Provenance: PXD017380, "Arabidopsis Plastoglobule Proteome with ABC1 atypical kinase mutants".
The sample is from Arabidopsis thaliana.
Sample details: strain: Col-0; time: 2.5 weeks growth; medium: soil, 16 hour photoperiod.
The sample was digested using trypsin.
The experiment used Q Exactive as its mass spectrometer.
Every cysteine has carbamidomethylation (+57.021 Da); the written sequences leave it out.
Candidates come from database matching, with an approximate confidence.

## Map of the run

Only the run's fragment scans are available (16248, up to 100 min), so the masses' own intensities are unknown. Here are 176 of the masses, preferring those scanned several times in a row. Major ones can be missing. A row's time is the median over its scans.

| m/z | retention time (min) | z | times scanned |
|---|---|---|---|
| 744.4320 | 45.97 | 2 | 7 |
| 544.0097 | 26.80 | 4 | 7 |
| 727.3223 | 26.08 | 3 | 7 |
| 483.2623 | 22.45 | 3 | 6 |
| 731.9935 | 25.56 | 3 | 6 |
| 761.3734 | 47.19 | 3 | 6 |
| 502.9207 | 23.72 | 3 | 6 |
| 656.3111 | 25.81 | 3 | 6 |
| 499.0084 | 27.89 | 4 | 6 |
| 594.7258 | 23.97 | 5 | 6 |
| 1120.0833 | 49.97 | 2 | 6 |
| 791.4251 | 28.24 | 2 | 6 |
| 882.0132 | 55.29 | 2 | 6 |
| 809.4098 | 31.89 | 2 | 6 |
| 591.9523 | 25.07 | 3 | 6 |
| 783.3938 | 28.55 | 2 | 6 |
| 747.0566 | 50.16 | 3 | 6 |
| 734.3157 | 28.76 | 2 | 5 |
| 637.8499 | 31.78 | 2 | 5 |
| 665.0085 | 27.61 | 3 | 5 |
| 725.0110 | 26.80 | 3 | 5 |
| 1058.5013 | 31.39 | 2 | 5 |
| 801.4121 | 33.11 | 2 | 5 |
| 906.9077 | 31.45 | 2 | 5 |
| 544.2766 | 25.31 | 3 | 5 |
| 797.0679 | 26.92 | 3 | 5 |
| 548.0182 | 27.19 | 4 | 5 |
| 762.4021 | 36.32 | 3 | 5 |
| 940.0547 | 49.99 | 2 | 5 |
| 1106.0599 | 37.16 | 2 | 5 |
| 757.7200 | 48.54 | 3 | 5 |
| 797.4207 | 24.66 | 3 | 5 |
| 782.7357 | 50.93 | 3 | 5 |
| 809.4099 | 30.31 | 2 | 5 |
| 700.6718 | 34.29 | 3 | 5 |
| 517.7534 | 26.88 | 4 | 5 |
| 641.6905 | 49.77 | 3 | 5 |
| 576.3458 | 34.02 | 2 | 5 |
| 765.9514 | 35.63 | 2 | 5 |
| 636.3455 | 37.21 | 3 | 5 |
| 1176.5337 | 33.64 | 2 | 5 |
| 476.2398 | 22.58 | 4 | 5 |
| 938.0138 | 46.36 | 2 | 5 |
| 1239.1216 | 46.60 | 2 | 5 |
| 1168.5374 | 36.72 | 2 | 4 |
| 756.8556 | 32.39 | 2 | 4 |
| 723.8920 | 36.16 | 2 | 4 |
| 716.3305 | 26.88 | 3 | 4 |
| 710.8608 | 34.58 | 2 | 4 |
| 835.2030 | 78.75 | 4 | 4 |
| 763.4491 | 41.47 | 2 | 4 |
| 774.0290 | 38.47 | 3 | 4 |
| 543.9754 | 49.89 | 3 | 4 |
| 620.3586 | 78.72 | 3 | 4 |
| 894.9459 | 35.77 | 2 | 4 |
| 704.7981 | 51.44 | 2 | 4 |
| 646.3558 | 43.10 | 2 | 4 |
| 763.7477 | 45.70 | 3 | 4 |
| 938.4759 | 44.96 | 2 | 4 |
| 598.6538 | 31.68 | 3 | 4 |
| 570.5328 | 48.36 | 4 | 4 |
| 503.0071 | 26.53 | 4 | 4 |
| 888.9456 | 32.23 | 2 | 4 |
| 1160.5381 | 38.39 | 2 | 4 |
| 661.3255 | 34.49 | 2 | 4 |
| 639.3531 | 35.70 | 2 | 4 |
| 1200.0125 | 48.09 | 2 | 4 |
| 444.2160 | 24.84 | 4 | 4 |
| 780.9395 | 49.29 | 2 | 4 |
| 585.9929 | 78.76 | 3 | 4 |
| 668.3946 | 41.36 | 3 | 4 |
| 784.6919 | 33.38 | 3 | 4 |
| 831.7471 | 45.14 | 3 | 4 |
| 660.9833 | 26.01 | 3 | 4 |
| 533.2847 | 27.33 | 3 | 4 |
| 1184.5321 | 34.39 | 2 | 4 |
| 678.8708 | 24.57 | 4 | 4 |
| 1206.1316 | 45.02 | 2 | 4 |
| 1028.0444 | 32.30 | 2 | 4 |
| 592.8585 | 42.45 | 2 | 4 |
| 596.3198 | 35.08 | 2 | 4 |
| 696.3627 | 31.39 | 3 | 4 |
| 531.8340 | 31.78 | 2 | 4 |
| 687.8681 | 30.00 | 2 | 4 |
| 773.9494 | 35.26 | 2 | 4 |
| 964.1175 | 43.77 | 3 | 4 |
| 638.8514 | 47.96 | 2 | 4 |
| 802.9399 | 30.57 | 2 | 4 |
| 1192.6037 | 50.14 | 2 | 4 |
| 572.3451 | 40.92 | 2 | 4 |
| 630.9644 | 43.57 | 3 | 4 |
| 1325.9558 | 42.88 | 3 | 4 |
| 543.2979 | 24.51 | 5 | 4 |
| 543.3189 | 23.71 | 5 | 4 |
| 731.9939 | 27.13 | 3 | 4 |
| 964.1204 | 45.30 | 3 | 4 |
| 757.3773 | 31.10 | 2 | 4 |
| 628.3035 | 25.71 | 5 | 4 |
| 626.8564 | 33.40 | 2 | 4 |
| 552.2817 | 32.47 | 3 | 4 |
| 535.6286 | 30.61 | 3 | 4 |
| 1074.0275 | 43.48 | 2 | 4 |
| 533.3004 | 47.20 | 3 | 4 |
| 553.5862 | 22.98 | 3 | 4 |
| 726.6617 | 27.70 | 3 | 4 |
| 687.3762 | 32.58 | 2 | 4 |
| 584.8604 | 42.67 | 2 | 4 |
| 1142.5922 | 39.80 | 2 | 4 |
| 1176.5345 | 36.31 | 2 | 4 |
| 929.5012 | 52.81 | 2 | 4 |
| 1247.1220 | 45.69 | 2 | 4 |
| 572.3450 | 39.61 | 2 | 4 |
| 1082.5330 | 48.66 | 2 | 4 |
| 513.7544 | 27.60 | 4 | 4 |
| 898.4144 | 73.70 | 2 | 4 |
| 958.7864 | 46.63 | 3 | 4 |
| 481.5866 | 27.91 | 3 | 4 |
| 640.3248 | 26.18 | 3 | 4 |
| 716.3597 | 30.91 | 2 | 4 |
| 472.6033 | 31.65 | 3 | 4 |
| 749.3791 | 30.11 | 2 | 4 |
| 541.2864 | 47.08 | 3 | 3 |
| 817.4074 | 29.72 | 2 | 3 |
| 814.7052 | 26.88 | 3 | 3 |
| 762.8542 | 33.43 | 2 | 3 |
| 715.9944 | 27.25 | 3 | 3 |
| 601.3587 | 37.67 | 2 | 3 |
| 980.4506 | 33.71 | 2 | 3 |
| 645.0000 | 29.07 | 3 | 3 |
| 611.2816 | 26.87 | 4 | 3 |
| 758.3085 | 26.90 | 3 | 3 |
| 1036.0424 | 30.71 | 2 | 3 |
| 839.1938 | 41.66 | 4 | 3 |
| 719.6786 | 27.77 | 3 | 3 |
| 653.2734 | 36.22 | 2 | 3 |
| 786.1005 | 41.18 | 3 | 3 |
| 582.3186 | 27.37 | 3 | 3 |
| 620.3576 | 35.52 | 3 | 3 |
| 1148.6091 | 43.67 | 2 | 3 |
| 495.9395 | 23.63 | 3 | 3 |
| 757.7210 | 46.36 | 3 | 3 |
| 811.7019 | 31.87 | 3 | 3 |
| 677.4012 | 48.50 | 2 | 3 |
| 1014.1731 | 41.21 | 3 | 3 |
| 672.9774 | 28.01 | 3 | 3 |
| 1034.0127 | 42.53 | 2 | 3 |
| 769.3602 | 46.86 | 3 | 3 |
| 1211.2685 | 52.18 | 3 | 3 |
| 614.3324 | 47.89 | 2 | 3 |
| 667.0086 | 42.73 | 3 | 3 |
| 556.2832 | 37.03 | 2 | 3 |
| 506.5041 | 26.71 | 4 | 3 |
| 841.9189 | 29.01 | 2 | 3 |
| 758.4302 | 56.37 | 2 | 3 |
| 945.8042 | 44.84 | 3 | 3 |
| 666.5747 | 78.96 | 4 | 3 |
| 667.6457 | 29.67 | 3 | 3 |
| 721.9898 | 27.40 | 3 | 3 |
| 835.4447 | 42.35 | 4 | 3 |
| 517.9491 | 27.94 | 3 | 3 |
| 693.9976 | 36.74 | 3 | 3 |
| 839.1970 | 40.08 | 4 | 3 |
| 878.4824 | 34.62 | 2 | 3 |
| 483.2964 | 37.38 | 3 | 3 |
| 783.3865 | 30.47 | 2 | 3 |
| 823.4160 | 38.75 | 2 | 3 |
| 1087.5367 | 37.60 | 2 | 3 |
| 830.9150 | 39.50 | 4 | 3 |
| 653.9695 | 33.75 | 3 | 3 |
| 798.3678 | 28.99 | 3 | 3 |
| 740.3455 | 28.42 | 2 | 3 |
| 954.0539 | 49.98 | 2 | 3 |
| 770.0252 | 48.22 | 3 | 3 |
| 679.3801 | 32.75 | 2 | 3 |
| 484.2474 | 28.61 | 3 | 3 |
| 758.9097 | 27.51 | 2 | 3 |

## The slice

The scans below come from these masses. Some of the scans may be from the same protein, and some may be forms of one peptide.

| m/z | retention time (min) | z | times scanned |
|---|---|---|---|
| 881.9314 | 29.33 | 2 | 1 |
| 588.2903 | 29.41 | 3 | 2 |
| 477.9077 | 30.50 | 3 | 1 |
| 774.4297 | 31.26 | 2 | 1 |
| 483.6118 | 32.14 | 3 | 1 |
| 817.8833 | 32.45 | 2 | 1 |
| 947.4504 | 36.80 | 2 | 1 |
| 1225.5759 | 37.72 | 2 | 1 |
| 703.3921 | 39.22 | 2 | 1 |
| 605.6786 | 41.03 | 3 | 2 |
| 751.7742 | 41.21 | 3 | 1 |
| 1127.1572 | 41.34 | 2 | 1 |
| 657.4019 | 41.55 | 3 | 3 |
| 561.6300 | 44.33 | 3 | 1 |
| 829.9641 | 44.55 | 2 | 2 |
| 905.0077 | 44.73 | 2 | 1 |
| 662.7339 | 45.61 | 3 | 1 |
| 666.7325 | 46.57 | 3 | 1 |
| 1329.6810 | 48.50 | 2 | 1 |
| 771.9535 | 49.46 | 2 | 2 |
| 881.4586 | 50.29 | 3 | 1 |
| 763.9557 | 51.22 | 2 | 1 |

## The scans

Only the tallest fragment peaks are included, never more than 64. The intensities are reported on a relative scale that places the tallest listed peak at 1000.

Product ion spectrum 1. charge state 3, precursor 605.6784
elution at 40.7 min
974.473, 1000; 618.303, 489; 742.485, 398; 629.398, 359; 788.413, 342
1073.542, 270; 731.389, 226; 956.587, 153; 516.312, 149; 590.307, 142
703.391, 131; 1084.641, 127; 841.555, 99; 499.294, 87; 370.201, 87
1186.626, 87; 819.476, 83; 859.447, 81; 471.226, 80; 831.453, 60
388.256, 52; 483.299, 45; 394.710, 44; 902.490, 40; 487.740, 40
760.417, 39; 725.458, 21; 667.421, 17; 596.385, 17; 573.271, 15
Proposed sequence: RAEGGFLGADVILQQLK
Conf.: almost certain
Peaks accounted for:
  974.473 b10
  618.303 b6
  742.485 y6
  629.398 y5
  788.413 b8
  1073.542 b11
  731.389 b7
  956.587 y8
  516.312 y4
  590.307 a6
  703.391 a7
  1084.641 y10
  841.555 y7
  499.294 y4-NH3
  1186.626 b12
  859.447 b9
  831.453 a9
  388.256 y3
  483.299 internal-ILQQ
  394.710 b8(2+)
  487.740 b10(2+)
  760.417 a8
  725.458 y6-NH3

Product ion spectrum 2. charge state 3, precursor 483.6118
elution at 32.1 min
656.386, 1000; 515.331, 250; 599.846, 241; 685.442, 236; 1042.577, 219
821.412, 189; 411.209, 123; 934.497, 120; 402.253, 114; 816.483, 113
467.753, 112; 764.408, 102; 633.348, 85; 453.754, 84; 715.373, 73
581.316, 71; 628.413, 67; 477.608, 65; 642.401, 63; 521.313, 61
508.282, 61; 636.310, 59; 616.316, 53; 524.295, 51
Proposed sequence: HLRPEMGLLNIR
Conf.: almost certain
Peaks accounted for:
  656.386 y11(2+)
  515.331 y4
  599.846 y10(2+)
  685.442 y6
  1042.577 y9
  821.412 b7
  411.209 b7(2+)
  934.497 b8
  402.253 y3
  816.483 y7
  467.753 b8(2+)
  633.348 b5
  581.316 b10(2+)
  628.413 y5
  477.608 prec-H2O(3+)
  616.316 b5-NH3
  524.295 b9(2+)

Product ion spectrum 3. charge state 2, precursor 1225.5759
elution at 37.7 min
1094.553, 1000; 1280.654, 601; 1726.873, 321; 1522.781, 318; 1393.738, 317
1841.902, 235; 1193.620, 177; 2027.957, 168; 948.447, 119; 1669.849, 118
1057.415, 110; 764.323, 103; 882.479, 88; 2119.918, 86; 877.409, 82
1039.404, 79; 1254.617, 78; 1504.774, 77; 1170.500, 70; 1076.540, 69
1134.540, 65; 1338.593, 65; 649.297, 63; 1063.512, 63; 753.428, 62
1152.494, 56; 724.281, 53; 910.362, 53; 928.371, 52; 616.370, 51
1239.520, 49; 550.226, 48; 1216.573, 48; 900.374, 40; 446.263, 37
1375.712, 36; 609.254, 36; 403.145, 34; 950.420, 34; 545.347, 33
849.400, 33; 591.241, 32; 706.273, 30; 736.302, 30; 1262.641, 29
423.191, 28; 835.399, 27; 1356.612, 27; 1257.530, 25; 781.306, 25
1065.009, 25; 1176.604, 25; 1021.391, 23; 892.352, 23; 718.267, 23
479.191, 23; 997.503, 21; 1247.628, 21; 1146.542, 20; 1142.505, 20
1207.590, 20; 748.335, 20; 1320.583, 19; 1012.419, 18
Proposed sequence: TGYTGEDGFEISVPDEHAVDLAK
Conf.: almost certain
Peaks accounted for:
  1094.553 y10
  1280.654 y12
  1726.873 y16
  1522.781 y14
  1393.738 y13
  1841.902 y17
  1193.620 y11
  2027.957 y19
  1669.849 y15
  1057.415 b10
  882.479 y8
  2119.918 b20
  1039.404 b10-H2O
  1504.774 y14-H2O
  1170.500 b11
  1076.540 y10-H2O
  1338.593 b13-H2O
  649.297 internal-PDEHAV
  753.428 y7
  1152.494 b11-H2O
  724.281 b7
  910.362 b9-H2O
  928.371 b9
  616.370 y6
  1239.520 b12-H2O
  550.226 internal-PDEHA
  1216.573 prec-H2O(2+)
  900.374 a9
  446.263 y4
  609.254 b6
  403.145 internal-TGED
  591.241 b6-H2O
  706.273 b7-H2O
  1262.641 y12-H2O
  423.191 b4
  1356.612 b13
  1257.530 b12
  781.306 b8
  1065.009 y20(2+)
  1176.604 y11-NH3
  479.191 internal-PDEH
  997.503 y9
  1146.542 y21(2+)
  1142.505 a11

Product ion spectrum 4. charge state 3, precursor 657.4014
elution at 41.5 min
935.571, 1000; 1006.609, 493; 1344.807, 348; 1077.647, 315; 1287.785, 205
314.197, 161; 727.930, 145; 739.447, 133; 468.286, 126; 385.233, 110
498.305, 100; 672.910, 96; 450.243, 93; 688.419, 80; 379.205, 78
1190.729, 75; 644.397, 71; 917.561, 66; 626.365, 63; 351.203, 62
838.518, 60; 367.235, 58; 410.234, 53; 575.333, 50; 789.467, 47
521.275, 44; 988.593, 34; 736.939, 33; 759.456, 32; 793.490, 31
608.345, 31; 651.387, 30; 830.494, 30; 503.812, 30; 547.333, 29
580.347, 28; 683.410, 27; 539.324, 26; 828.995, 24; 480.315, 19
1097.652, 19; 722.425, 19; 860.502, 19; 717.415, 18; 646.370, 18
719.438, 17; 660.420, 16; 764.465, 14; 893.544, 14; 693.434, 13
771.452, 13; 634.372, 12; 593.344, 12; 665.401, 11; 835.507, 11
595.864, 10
Proposed sequence: SLLALQGPLAAPVLQHLTK
Conf.: almost certain
Peaks accounted for:
  935.571 y8
  1006.609 y9
  1077.647 y10
  1287.785 y12
  727.930 y14-H2O(2+)
  739.447 y6
  468.286 y8(2+)
  498.305 y4
  672.910 y13(2+)
  688.419 internal-PVLQHL
  1190.729 y11
  644.397 y12(2+)
  917.561 y8-H2O
  626.365 y5
  838.518 y7
  367.235 b4-H2O
  575.333 internal-PVLQH
  988.593 y9-H2O
  736.939 y14(2+)
  793.490 y15(2+)
  608.345 y5-H2O
  651.387 prec-H2O(3+)
  503.812 y9(2+)
  683.410 b7
  539.324 y10(2+)
  828.995 y16(2+)
  480.315 b5-H2O
  722.425 y6-NH3
  893.544 b9
  665.401 b7-H2O
  595.864 y11(2+)

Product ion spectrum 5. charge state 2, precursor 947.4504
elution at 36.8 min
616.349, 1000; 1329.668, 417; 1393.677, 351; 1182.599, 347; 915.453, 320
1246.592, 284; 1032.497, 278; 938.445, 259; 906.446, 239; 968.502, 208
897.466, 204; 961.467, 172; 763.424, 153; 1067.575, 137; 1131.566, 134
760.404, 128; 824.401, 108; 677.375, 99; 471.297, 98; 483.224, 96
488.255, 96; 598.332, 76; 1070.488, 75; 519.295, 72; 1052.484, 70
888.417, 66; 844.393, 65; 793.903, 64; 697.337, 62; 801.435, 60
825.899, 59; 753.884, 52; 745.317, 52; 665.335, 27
Proposed sequence: ENGSLFDVAHM[Oxidation]CGLSLK
Conf.: almost certain
Peaks accounted for:
  1329.668 y12-CH4SO
  1393.677 y12
  1182.599 y11-CH4SO
  1246.592 y11
  1032.497 y9
  938.445 prec-H2O(2+)
  968.502 y9-CH4SO
  897.466 y8-CH4SO
  961.467 y8
  1131.566 y10
  760.404 y7-CH4SO
  824.401 y7
  677.375 y6
  483.224 b5-H2O
  1070.488 b10
  1052.484 b10-H2O
  844.393 b8-H2O
  793.903 y15-CH4SO(2+)
  697.337 y12(2+)
  825.899 y15(2+)
  753.884 y13(2+)
  745.317 b7-H2O
  665.335 y12-CH4SO(2+)

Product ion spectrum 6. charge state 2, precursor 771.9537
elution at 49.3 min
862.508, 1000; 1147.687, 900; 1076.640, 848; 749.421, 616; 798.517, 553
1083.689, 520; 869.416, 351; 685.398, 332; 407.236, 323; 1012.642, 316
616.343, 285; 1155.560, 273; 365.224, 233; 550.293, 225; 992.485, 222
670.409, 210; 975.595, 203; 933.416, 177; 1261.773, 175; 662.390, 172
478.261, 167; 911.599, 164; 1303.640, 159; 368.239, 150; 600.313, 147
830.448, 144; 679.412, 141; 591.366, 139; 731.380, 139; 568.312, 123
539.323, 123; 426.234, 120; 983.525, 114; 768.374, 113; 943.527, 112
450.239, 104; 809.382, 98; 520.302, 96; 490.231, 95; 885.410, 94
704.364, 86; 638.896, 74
Proposed sequence: ANPLATILSAAM[Oxidation]LLK
Conf.: almost certain
Peaks accounted for:
  862.508 y8
  1147.687 y11
  1076.640 y10
  749.421 y7
  1012.642 y10-CH4SO
  550.293 b6-H2O
  670.409 y13-H2O(2+)
  975.595 y9
  662.390 y6
  911.599 y9-CH4SO
  679.412 y13(2+)
  568.312 b6
  450.239 b5-NH3

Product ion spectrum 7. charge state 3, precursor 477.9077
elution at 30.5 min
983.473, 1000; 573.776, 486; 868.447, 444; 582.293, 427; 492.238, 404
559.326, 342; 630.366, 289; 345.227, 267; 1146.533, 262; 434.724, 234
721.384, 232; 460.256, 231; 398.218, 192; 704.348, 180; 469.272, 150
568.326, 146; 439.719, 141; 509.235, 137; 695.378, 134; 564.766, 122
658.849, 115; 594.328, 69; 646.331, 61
Proposed sequence: TALYDFH[Oxidation]VAHGGK
Conf.: highly likely
Peaks accounted for:
  983.473 y9
  573.776 y10(2+)
  868.447 y8
  492.238 y9(2+)
  1146.533 y10
  434.724 y8(2+)
  721.384 y7
  398.218 y4
  704.348 y7-NH3
  568.326 y6
  564.766 y10-H2O(2+)

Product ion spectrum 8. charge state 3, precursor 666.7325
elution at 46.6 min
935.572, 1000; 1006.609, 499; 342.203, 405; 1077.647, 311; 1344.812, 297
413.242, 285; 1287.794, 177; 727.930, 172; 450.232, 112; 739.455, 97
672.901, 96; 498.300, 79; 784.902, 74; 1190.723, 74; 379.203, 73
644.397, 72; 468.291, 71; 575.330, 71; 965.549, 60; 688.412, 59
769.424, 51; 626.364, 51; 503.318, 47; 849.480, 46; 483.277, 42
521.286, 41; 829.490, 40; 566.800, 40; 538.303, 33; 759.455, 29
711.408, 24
Against scan 4, the neutral mass is about 27.99 Da heavier. Recurring here: that scan's y8, y8(2+), y9, y10, y11, y12, y12(2+) and y13(2+). Moved by the same mass: scan 4's b7 to 711.408.
Proposed sequence: [Formyl]-SLLALQGPLAAPVLQHLTK
Conf.: more likely than not
Close rivals: S[Formyl]LLALQGPLAAPVLQHLTK (less likely)
Peaks accounted for (top candidate):
  935.572 y8
  1006.609 y9
  342.203 b3
  1077.647 y10
  1344.812 y13
  413.242 b4
  1287.794 y12
  727.930 y14-H2O(2+)
  739.455 y6
  672.901 y13(2+)
  498.300 y4
  1190.723 y11
  644.397 y12(2+)
  468.291 y8(2+)
  575.330 internal-PVLQH
  626.364 y5
  711.408 b7

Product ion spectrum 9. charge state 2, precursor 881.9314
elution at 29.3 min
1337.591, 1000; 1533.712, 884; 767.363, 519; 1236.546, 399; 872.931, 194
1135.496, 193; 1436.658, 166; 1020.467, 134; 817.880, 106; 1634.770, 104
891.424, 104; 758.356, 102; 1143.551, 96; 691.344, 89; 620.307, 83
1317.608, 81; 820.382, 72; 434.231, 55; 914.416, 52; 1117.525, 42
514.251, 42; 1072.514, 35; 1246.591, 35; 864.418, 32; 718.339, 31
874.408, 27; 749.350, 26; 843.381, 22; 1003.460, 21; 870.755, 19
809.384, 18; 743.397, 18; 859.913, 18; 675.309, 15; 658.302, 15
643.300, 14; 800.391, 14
Proposed sequence: KTPVTTDEAEAWESAK
Conf.: almost certain
Peaks accounted for:
  1337.591 y12
  1533.712 y14
  767.363 y14(2+)
  1236.546 y11
  872.931 prec-H2O(2+)
  1135.496 y10
  1436.658 y13
  1020.467 y9
  817.880 y15(2+)
  1634.770 y15
  891.424 y8
  758.356 y14-H2O(2+)
  1143.551 b11
  691.344 y6
  620.307 y5
  820.382 y7
  434.231 y4
  514.251 internal-PVTTD
  1072.514 b10
  743.397 b7
  643.300 internal-PVTTDE

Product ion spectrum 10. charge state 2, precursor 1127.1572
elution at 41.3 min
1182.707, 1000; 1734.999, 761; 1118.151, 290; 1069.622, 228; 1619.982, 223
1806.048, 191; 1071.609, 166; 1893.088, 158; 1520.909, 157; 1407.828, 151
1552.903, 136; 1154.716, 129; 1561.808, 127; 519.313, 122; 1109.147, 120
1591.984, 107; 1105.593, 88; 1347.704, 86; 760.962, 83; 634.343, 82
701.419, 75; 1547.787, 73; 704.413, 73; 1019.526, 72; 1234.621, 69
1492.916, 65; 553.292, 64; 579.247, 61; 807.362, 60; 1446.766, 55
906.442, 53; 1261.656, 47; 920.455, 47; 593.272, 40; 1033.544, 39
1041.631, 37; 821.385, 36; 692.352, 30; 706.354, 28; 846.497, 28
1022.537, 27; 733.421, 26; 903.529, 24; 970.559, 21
Proposed sequence: VFANLRPATVLPQLVDASTLK
Conf.: almost certain
Peaks accounted for:
  1182.707 b11
  1734.999 b16
  1118.151 prec-H2O(2+)
  1069.622 b10
  1619.982 b15
  1806.048 b17
  1071.609 y10
  1893.088 b18
  1520.909 b14
  1407.828 b13
  1552.903 y15
  1154.716 a11
  519.313 y5
  1591.984 a15
  760.962 b14(2+)
  634.343 y6
  701.419 b6
  704.413 b13(2+)
  1492.916 a14
  1041.631 a10
  846.497 y8
  733.421 y7
  903.529 b17(2+)
  970.559 b9

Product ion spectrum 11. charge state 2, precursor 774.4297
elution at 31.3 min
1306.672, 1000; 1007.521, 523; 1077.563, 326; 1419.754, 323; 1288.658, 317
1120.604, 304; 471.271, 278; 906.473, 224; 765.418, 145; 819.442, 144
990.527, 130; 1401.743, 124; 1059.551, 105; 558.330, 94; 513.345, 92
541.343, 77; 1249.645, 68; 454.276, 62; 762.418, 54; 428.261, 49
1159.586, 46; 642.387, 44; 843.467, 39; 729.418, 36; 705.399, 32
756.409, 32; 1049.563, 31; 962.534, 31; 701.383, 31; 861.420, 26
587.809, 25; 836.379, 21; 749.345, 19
Proposed sequence: KIGEITSGGFSPNLK
Conf.: almost certain
Peaks accounted for:
  1306.672 y13
  1007.521 y10
  1077.563 b11
  1419.754 y14
  1288.658 b13
  1120.604 y11
  906.473 y9
  765.418 prec-H2O(2+)
  819.442 y8
  990.527 b10
  1401.743 b14
  1059.551 b11-H2O
  558.330 y5
  513.345 a5
  541.343 b5
  1249.645 y12
  762.418 y7
  642.387 b6
  843.467 b9
  729.418 b7
  705.399 y6
  1049.563 a11
  962.534 a10
  701.383 b14(2+)
  587.809 b12(2+)

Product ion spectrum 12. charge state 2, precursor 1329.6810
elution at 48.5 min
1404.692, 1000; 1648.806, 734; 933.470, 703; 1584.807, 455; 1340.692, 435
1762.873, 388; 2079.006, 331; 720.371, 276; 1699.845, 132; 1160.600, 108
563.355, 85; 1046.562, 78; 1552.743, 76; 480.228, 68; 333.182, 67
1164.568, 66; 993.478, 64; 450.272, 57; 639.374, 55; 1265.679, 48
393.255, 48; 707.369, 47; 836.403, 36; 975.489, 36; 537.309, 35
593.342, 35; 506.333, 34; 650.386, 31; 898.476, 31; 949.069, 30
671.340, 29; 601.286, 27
Proposed sequence: GSLPLLSLDNPFPM[Oxidation]NLPENLFGEK
Conf.: highly likely
Peaks accounted for:
  1404.692 y12
  1648.806 y14
  933.470 y8
  1584.807 y14-CH4SO
  1340.692 y12-CH4SO
  1762.873 y15
  1160.600 y10
  563.355 b6-H2O
  1046.562 y9
  333.182 y3
  450.272 b5-H2O
  639.374 internal-PLLSLD
  707.369 y6
  836.403 y7
  650.386 b7-H2O

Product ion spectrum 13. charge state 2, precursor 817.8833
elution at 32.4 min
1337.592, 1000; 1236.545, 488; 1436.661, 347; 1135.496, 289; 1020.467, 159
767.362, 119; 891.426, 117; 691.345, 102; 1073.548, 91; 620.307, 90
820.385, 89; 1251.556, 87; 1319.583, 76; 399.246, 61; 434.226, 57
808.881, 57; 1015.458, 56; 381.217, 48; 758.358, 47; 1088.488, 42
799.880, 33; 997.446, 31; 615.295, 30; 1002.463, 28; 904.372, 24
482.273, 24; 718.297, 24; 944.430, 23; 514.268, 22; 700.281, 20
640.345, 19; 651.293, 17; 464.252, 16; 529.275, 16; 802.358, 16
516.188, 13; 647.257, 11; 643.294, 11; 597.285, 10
Relative to scan 9, the neutral mass is about 128.10 Da lighter. Recurring here: scan 9's y7, y8, y9, y10, y11, y12, y13 and y14(2+). Moved by the same mass: scan 9's b7 to 615.295 (b6 here), b10 to 944.430 (b9 here), b11 to 1015.458 (b10 here).
Proposed sequence: TPVTTDEAEAWESAK
Conf.: almost certain
Peaks accounted for:
  1337.592 y12
  1236.545 y11
  1436.661 y13
  1135.496 y10
  1020.467 y9
  767.362 y14(2+)
  891.426 y8
  691.345 y6
  620.307 y5
  820.385 y7
  1319.583 y12-H2O
  434.226 y4
  808.881 prec-H2O(2+)
  1015.458 b10
  381.217 b4-H2O
  758.358 y14-H2O(2+)
  997.446 b10-H2O
  615.295 b6
  1002.463 y9-H2O
  944.430 b9
  643.294 internal-PVTTDE
  597.285 b6-H2O

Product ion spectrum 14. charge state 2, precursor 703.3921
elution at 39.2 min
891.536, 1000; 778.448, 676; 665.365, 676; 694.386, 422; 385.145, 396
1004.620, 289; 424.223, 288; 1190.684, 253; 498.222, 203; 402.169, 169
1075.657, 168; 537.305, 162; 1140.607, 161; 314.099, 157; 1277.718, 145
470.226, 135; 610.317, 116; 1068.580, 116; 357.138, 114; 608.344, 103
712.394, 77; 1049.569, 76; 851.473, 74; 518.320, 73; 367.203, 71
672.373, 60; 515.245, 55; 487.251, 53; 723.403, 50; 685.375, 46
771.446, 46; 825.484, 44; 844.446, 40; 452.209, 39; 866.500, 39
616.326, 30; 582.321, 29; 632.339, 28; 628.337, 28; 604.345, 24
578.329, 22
Proposed sequence: QSDAILLGAIGGYK
Conf.: almost certain
Peaks accounted for:
  891.536 y9
  778.448 y8
  665.365 y7
  694.386 prec-H2O(2+)
  1004.620 y10
  424.223 y4
  1190.684 y12
  498.222 b5-NH3
  402.169 b4
  1075.657 y11
  537.305 y5
  314.099 b3-NH3
  1277.718 y13
  610.317 b6-H2O
  608.344 y6
  851.473 b9-H2O
  367.203 y3
  515.245 b5
  487.251 a5
  723.403 b7-H2O
  628.337 b6

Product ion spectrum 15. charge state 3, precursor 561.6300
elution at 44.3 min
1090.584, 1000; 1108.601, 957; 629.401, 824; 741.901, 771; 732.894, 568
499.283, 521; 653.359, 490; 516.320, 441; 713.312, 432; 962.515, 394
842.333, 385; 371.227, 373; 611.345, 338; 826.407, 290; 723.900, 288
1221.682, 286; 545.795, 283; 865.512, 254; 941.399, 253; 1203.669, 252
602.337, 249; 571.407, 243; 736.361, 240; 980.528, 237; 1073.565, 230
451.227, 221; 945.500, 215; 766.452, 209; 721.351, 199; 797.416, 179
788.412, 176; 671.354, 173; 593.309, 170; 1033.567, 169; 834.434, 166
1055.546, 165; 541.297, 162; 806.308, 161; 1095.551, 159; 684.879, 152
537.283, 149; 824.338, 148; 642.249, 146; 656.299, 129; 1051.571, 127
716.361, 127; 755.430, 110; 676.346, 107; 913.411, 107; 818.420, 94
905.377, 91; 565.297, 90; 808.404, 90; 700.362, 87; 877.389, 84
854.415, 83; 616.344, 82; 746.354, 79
Compared with scan 1, this peptide measures about 132.15 Da lighter. Recurring here: that scan's y4 and y5. Moved by the same mass: that scan's b10 to 842.333 (b9 here), b11 to 941.399 (b10 here).
Proposed sequence: AEGGFLGADVILQQLK plus an aluminium ion in place of three protons (+23.958 Da), site not determined
Conf.: highly likely
Peaks accounted for:
  1090.584 y10-H2O
  1108.601 y10
  629.401 y5
  741.901 y14(2+)
  732.894 y14-H2O(2+)
  516.320 y4
  842.333 b9
  371.227 y3-NH3
  611.345 y11(2+)
  1221.682 y11
  545.795 y10-H2O(2+)
  941.399 b10
  1203.669 y11-H2O
  602.337 y11-H2O(2+)
  797.416 y15-H2O(2+)
  1033.567 y9-H2O
  684.879 y12(2+)
  1051.571 y9

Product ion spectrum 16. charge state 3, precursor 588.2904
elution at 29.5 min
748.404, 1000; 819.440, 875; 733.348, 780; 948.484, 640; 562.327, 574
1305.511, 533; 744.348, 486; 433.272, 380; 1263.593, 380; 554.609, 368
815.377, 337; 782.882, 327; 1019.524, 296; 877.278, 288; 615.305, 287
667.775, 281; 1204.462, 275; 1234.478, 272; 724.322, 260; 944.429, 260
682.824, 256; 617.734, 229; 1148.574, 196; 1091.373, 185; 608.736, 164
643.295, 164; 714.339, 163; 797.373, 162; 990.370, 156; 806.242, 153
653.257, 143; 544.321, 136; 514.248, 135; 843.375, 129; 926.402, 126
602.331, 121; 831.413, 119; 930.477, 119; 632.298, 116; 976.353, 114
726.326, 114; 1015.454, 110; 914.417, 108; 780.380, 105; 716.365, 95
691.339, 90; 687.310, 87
Compared with scan 13, the neutral mass is about 128.10 Da heavier. The peaks in common include scan 13's b6, b9 and b10. Shifted by that mass: that scan's y4 to 562.327 (y5 here), y5 to 748.404 (y6 here), y6 to 819.440 (y7 here), y7 to 948.484 (y8 here), y8 to 1019.524 (y9 here).
Proposed sequence: TPVTTDEAEAWESAKK
Conf.: almost certain
Peaks accounted for:
  748.404 y6
  819.440 y7
  733.348 y13(2+)
  948.484 y8
  562.327 y5
  744.348 b7
  1263.593 y11
  554.609 y15(3+)
  815.377 b8
  782.882 y14(2+)
  1019.524 y9
  615.305 b6
  944.429 b9
  682.824 y12(2+)
  1148.574 y10
  643.295 internal-PVTTDE
  797.373 b8-H2O
  544.321 y5-H2O
  926.402 b9-H2O
  831.413 y15(2+)
  930.477 y8-H2O
  632.298 y11(2+)
  726.326 b7-H2O
  1015.454 b10

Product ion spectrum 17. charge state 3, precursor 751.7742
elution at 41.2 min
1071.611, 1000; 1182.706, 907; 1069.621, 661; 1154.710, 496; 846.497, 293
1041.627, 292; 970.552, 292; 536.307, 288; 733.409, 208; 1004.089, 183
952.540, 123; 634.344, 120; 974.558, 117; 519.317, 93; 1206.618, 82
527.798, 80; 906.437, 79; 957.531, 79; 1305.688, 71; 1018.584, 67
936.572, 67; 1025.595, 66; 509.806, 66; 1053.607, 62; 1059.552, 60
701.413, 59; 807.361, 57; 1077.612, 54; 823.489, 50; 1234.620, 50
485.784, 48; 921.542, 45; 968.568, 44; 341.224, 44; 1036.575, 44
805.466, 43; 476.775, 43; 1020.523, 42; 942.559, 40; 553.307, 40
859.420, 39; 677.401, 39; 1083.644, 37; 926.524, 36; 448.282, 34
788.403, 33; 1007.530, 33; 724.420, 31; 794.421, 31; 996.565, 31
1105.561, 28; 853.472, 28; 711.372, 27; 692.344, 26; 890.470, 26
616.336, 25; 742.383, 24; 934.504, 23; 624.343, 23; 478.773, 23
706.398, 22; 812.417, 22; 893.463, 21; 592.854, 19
Same neutral mass as scan 10, in a different charge state and at about the same time. Shared peaks include that scan's b9, b10, b11, y5, y6, y7, y8 and y10.
Proposed sequence: VFANLRPATVLPQLVDASTLK
Conf.: almost certain
Peaks accounted for:
  1071.611 y10
  1182.706 b11
  1069.621 b10
  1154.710 a11
  846.497 y8
  1041.627 a10
  970.552 b9
  536.307 y10(2+)
  733.409 y7
  1004.089 y19(2+)
  952.540 b9-H2O
  634.344 y6
  974.558 y9
  519.317 y5
  527.798 y10-NH3(2+)
  957.531 y9-NH3
  1053.607 y10-H2O
  701.413 b6
  485.784 b9(2+)
  968.568 y18(2+)
  476.775 b9-H2O(2+)
  942.559 a9
  448.282 y4
  616.336 y6-H2O
  624.343 internal-PQLVDA
  478.773 y9-H2O(2+)
  592.854 y11(2+)

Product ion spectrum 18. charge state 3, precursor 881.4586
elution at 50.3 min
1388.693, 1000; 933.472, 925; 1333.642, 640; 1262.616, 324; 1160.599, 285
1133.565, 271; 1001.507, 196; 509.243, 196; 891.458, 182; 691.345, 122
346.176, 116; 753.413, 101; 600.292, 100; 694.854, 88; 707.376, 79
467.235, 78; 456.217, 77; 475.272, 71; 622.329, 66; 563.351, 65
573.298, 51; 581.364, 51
Relative to scan 12, this peptide measures about 15.99 Da lighter. Recurring here: scan 12's y6, y8 and y10. Moved by the same mass: scan 12's y12 to 1388.693.
Proposed sequence: GSLPLLSLDNPFPMNLPENLFGEK
Conf.: about even
Peaks accounted for:
  1388.693 y12
  933.472 y8
  1160.599 y10
  694.854 y12(2+)
  707.376 y6
  467.235 y8(2+)
  581.364 b6
Likely interfering peptide: VSAGLAENQSLSEAWAK, charge 2, m/z 880.95; its peaks: y4 475.272, y6 691.345, y8 891.458, y10 1133.565, y12 1333.642

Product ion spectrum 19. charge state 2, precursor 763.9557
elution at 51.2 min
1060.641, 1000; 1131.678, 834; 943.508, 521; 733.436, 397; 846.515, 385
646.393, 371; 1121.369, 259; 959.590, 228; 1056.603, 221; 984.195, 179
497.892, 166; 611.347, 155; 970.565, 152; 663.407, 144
Against scan 6, the neutral mass is about 16.00 Da lighter. Shifted by that mass: that scan's y6 to 646.393, y7 to 733.436, y8 to 846.515, y9 to 959.590, y10 to 1060.641.
Proposed sequence: ANPLATILSAAMLLK
Conf.: highly likely
Peaks accounted for:
  1060.641 y10
  1131.678 y11
  733.436 y7
  846.515 y8
  646.393 y6
  959.590 y9

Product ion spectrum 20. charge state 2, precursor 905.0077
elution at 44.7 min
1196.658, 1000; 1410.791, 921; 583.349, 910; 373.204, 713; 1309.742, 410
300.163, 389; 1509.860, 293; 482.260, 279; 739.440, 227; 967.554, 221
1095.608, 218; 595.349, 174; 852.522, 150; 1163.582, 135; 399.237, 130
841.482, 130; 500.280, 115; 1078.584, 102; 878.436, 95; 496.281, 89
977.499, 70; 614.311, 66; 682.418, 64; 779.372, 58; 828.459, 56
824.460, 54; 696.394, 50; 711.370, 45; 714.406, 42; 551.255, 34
Proposed sequence: DAIVTITQDLGVPLPEK
Conf.: almost certain
Peaks accounted for:
  1196.658 y11
  1410.791 y13
  583.349 y5
  1309.742 y12
  1509.860 y14
  482.260 b5-H2O
  739.440 y7
  967.554 y9
  1095.608 y10
  595.349 b6-H2O
  852.522 y8
  500.280 b5
  1078.584 y10-NH3
  682.418 y6
  824.460 b8-H2O
  696.394 b7-H2O
  714.406 b7

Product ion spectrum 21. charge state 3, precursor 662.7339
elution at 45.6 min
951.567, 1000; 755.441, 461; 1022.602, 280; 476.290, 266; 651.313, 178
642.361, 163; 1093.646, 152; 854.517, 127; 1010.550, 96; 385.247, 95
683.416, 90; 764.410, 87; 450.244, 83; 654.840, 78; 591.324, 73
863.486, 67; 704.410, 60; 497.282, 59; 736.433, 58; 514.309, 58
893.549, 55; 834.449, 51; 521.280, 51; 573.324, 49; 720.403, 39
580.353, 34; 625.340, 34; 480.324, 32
Proposed sequence: SLLALQGPLAAPVLQH[Oxidation]LTK
Conf.: less likely
Peaks accounted for:
  951.567 y8
  755.441 y6
  1022.602 y9
  476.290 y8(2+)
  642.361 y5
  1093.646 y10
  854.517 y7
  385.247 b4
  683.416 b7
  704.410 internal-PVLQH[Oxidation]L
  497.282 y4-NH3
  736.433 y14-NH3(2+)
  514.309 y4
  893.549 b9
  625.340 y5-NH3
  480.324 b5-H2O

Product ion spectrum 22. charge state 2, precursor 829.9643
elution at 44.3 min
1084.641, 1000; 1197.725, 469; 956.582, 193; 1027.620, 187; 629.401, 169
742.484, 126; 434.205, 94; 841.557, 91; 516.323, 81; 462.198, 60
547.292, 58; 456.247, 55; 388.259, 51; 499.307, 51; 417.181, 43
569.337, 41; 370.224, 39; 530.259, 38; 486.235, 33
Compared with scan 15, the neutral mass is about 23.95 Da lighter. Recurring here: that scan's y4 and y5. Shifted by that mass: scan 15's y9 to 1027.620, y10 to 1084.641, y11 to 1197.725.
Proposed sequence: AEGGFLGADVILQQLK
Conf.: almost certain
Peaks accounted for:
  1084.641 y10
  1197.725 y11
  956.582 y8
  1027.620 y9
  629.401 y5
  742.484 y6
  434.205 a5
  841.557 y7
  516.323 y4
  462.198 b5
  388.259 y3

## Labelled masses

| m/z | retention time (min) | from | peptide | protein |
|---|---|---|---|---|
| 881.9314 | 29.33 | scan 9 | KTPVTTDEAEAWESAK | ATAB2 |
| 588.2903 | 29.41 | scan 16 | TPVTTDEAEAWESAKK | ATAB2 |
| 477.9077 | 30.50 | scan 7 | TALYDFH[Oxidation]VAHGGK | GDCST |
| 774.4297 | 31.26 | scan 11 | KIGEITSGGFSPNLK | GDCST |
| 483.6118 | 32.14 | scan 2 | HLRPEMGLLNIR | IMDH3 |
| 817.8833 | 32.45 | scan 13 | TPVTTDEAEAWESAK | ATAB2 |
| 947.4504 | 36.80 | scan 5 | ENGSLFDVAHM[Oxidation]CGLSLK | GDCST |
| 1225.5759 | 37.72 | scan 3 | TGYTGEDGFEISVPDEHAVDLAK | GDCST |
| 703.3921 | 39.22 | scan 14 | QSDAILLGAIGGYK | IMDH3 |
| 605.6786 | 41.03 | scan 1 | RAEGGFLGADVILQQLK | GDCST |
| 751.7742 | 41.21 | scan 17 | VFANLRPATVLPQLVDASTLK | IMDH3 (or a close relative) |
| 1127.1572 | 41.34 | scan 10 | VFANLRPATVLPQLVDASTLK | IMDH3 (or a close relative) |
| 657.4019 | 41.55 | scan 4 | SLLALQGPLAAPVLQHLTK | GDCST |
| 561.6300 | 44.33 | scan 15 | AEGGFLGADVILQQLK, carrying an aluminium ion in place of three protons (+23.958 Da) at an undetermined site | GDCST |
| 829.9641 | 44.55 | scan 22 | AEGGFLGADVILQQLK | GDCST |
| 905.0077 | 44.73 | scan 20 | DAIVTITQDLGVPLPEK | ATAB2 |
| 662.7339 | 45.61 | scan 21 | SLLALQGPLAAPVLQH[Oxidation]LTK (only a guess) | GDCST, if the peptide is right |
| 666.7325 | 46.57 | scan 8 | [Formyl]-SLLALQGPLAAPVLQHLTK (site uncertain) | GDCST |
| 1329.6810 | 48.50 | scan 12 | GSLPLLSLDNPFPM[Oxidation]NLPENLFGEK | ATAB2 |
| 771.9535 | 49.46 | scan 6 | ANPLATILSAAM[Oxidation]LLK | IMDH3 (or a close relative) |
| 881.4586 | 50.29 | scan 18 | GSLPLLSLDNPFPMNLPENLFGEK (uncertain) | ATAB2, if the peptide is right |
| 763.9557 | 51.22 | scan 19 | ANPLATILSAAMLLK | IMDH3 (or a close relative) |

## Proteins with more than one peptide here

- Scans 1, 3, 4, 5, 7, 8, 11, 15 and 22: 7 peptides of Aminomethyltransferase, mitochondrial (GDCST, O65396). These scans cover residues 39-51, 77-93, 182-200, 226-248, 302-318 and 348-362 of its 408 residues. Scan 21 may belong here too.
- Scans 2, 6, 10, 14, 17 and 19: 4 peptides of 3-isopropylmalate dehydrogenase 3, chloroplastic (IMDH3, Q9SA14). These scans cover residues 106-119, 126-137, 142-162 and 334-348 of its 404 residues. 2 of the peptides could also come from a close relative.
- Scans 9, 12, 13, 16 and 20: 5 peptides of Protein TAB2 homolog, chloroplastic (ATAB2, Q9SFB3). These scans cover residues 139-155, 208-231 and 325-341 of its 374 residues. Scan 18 may belong here too.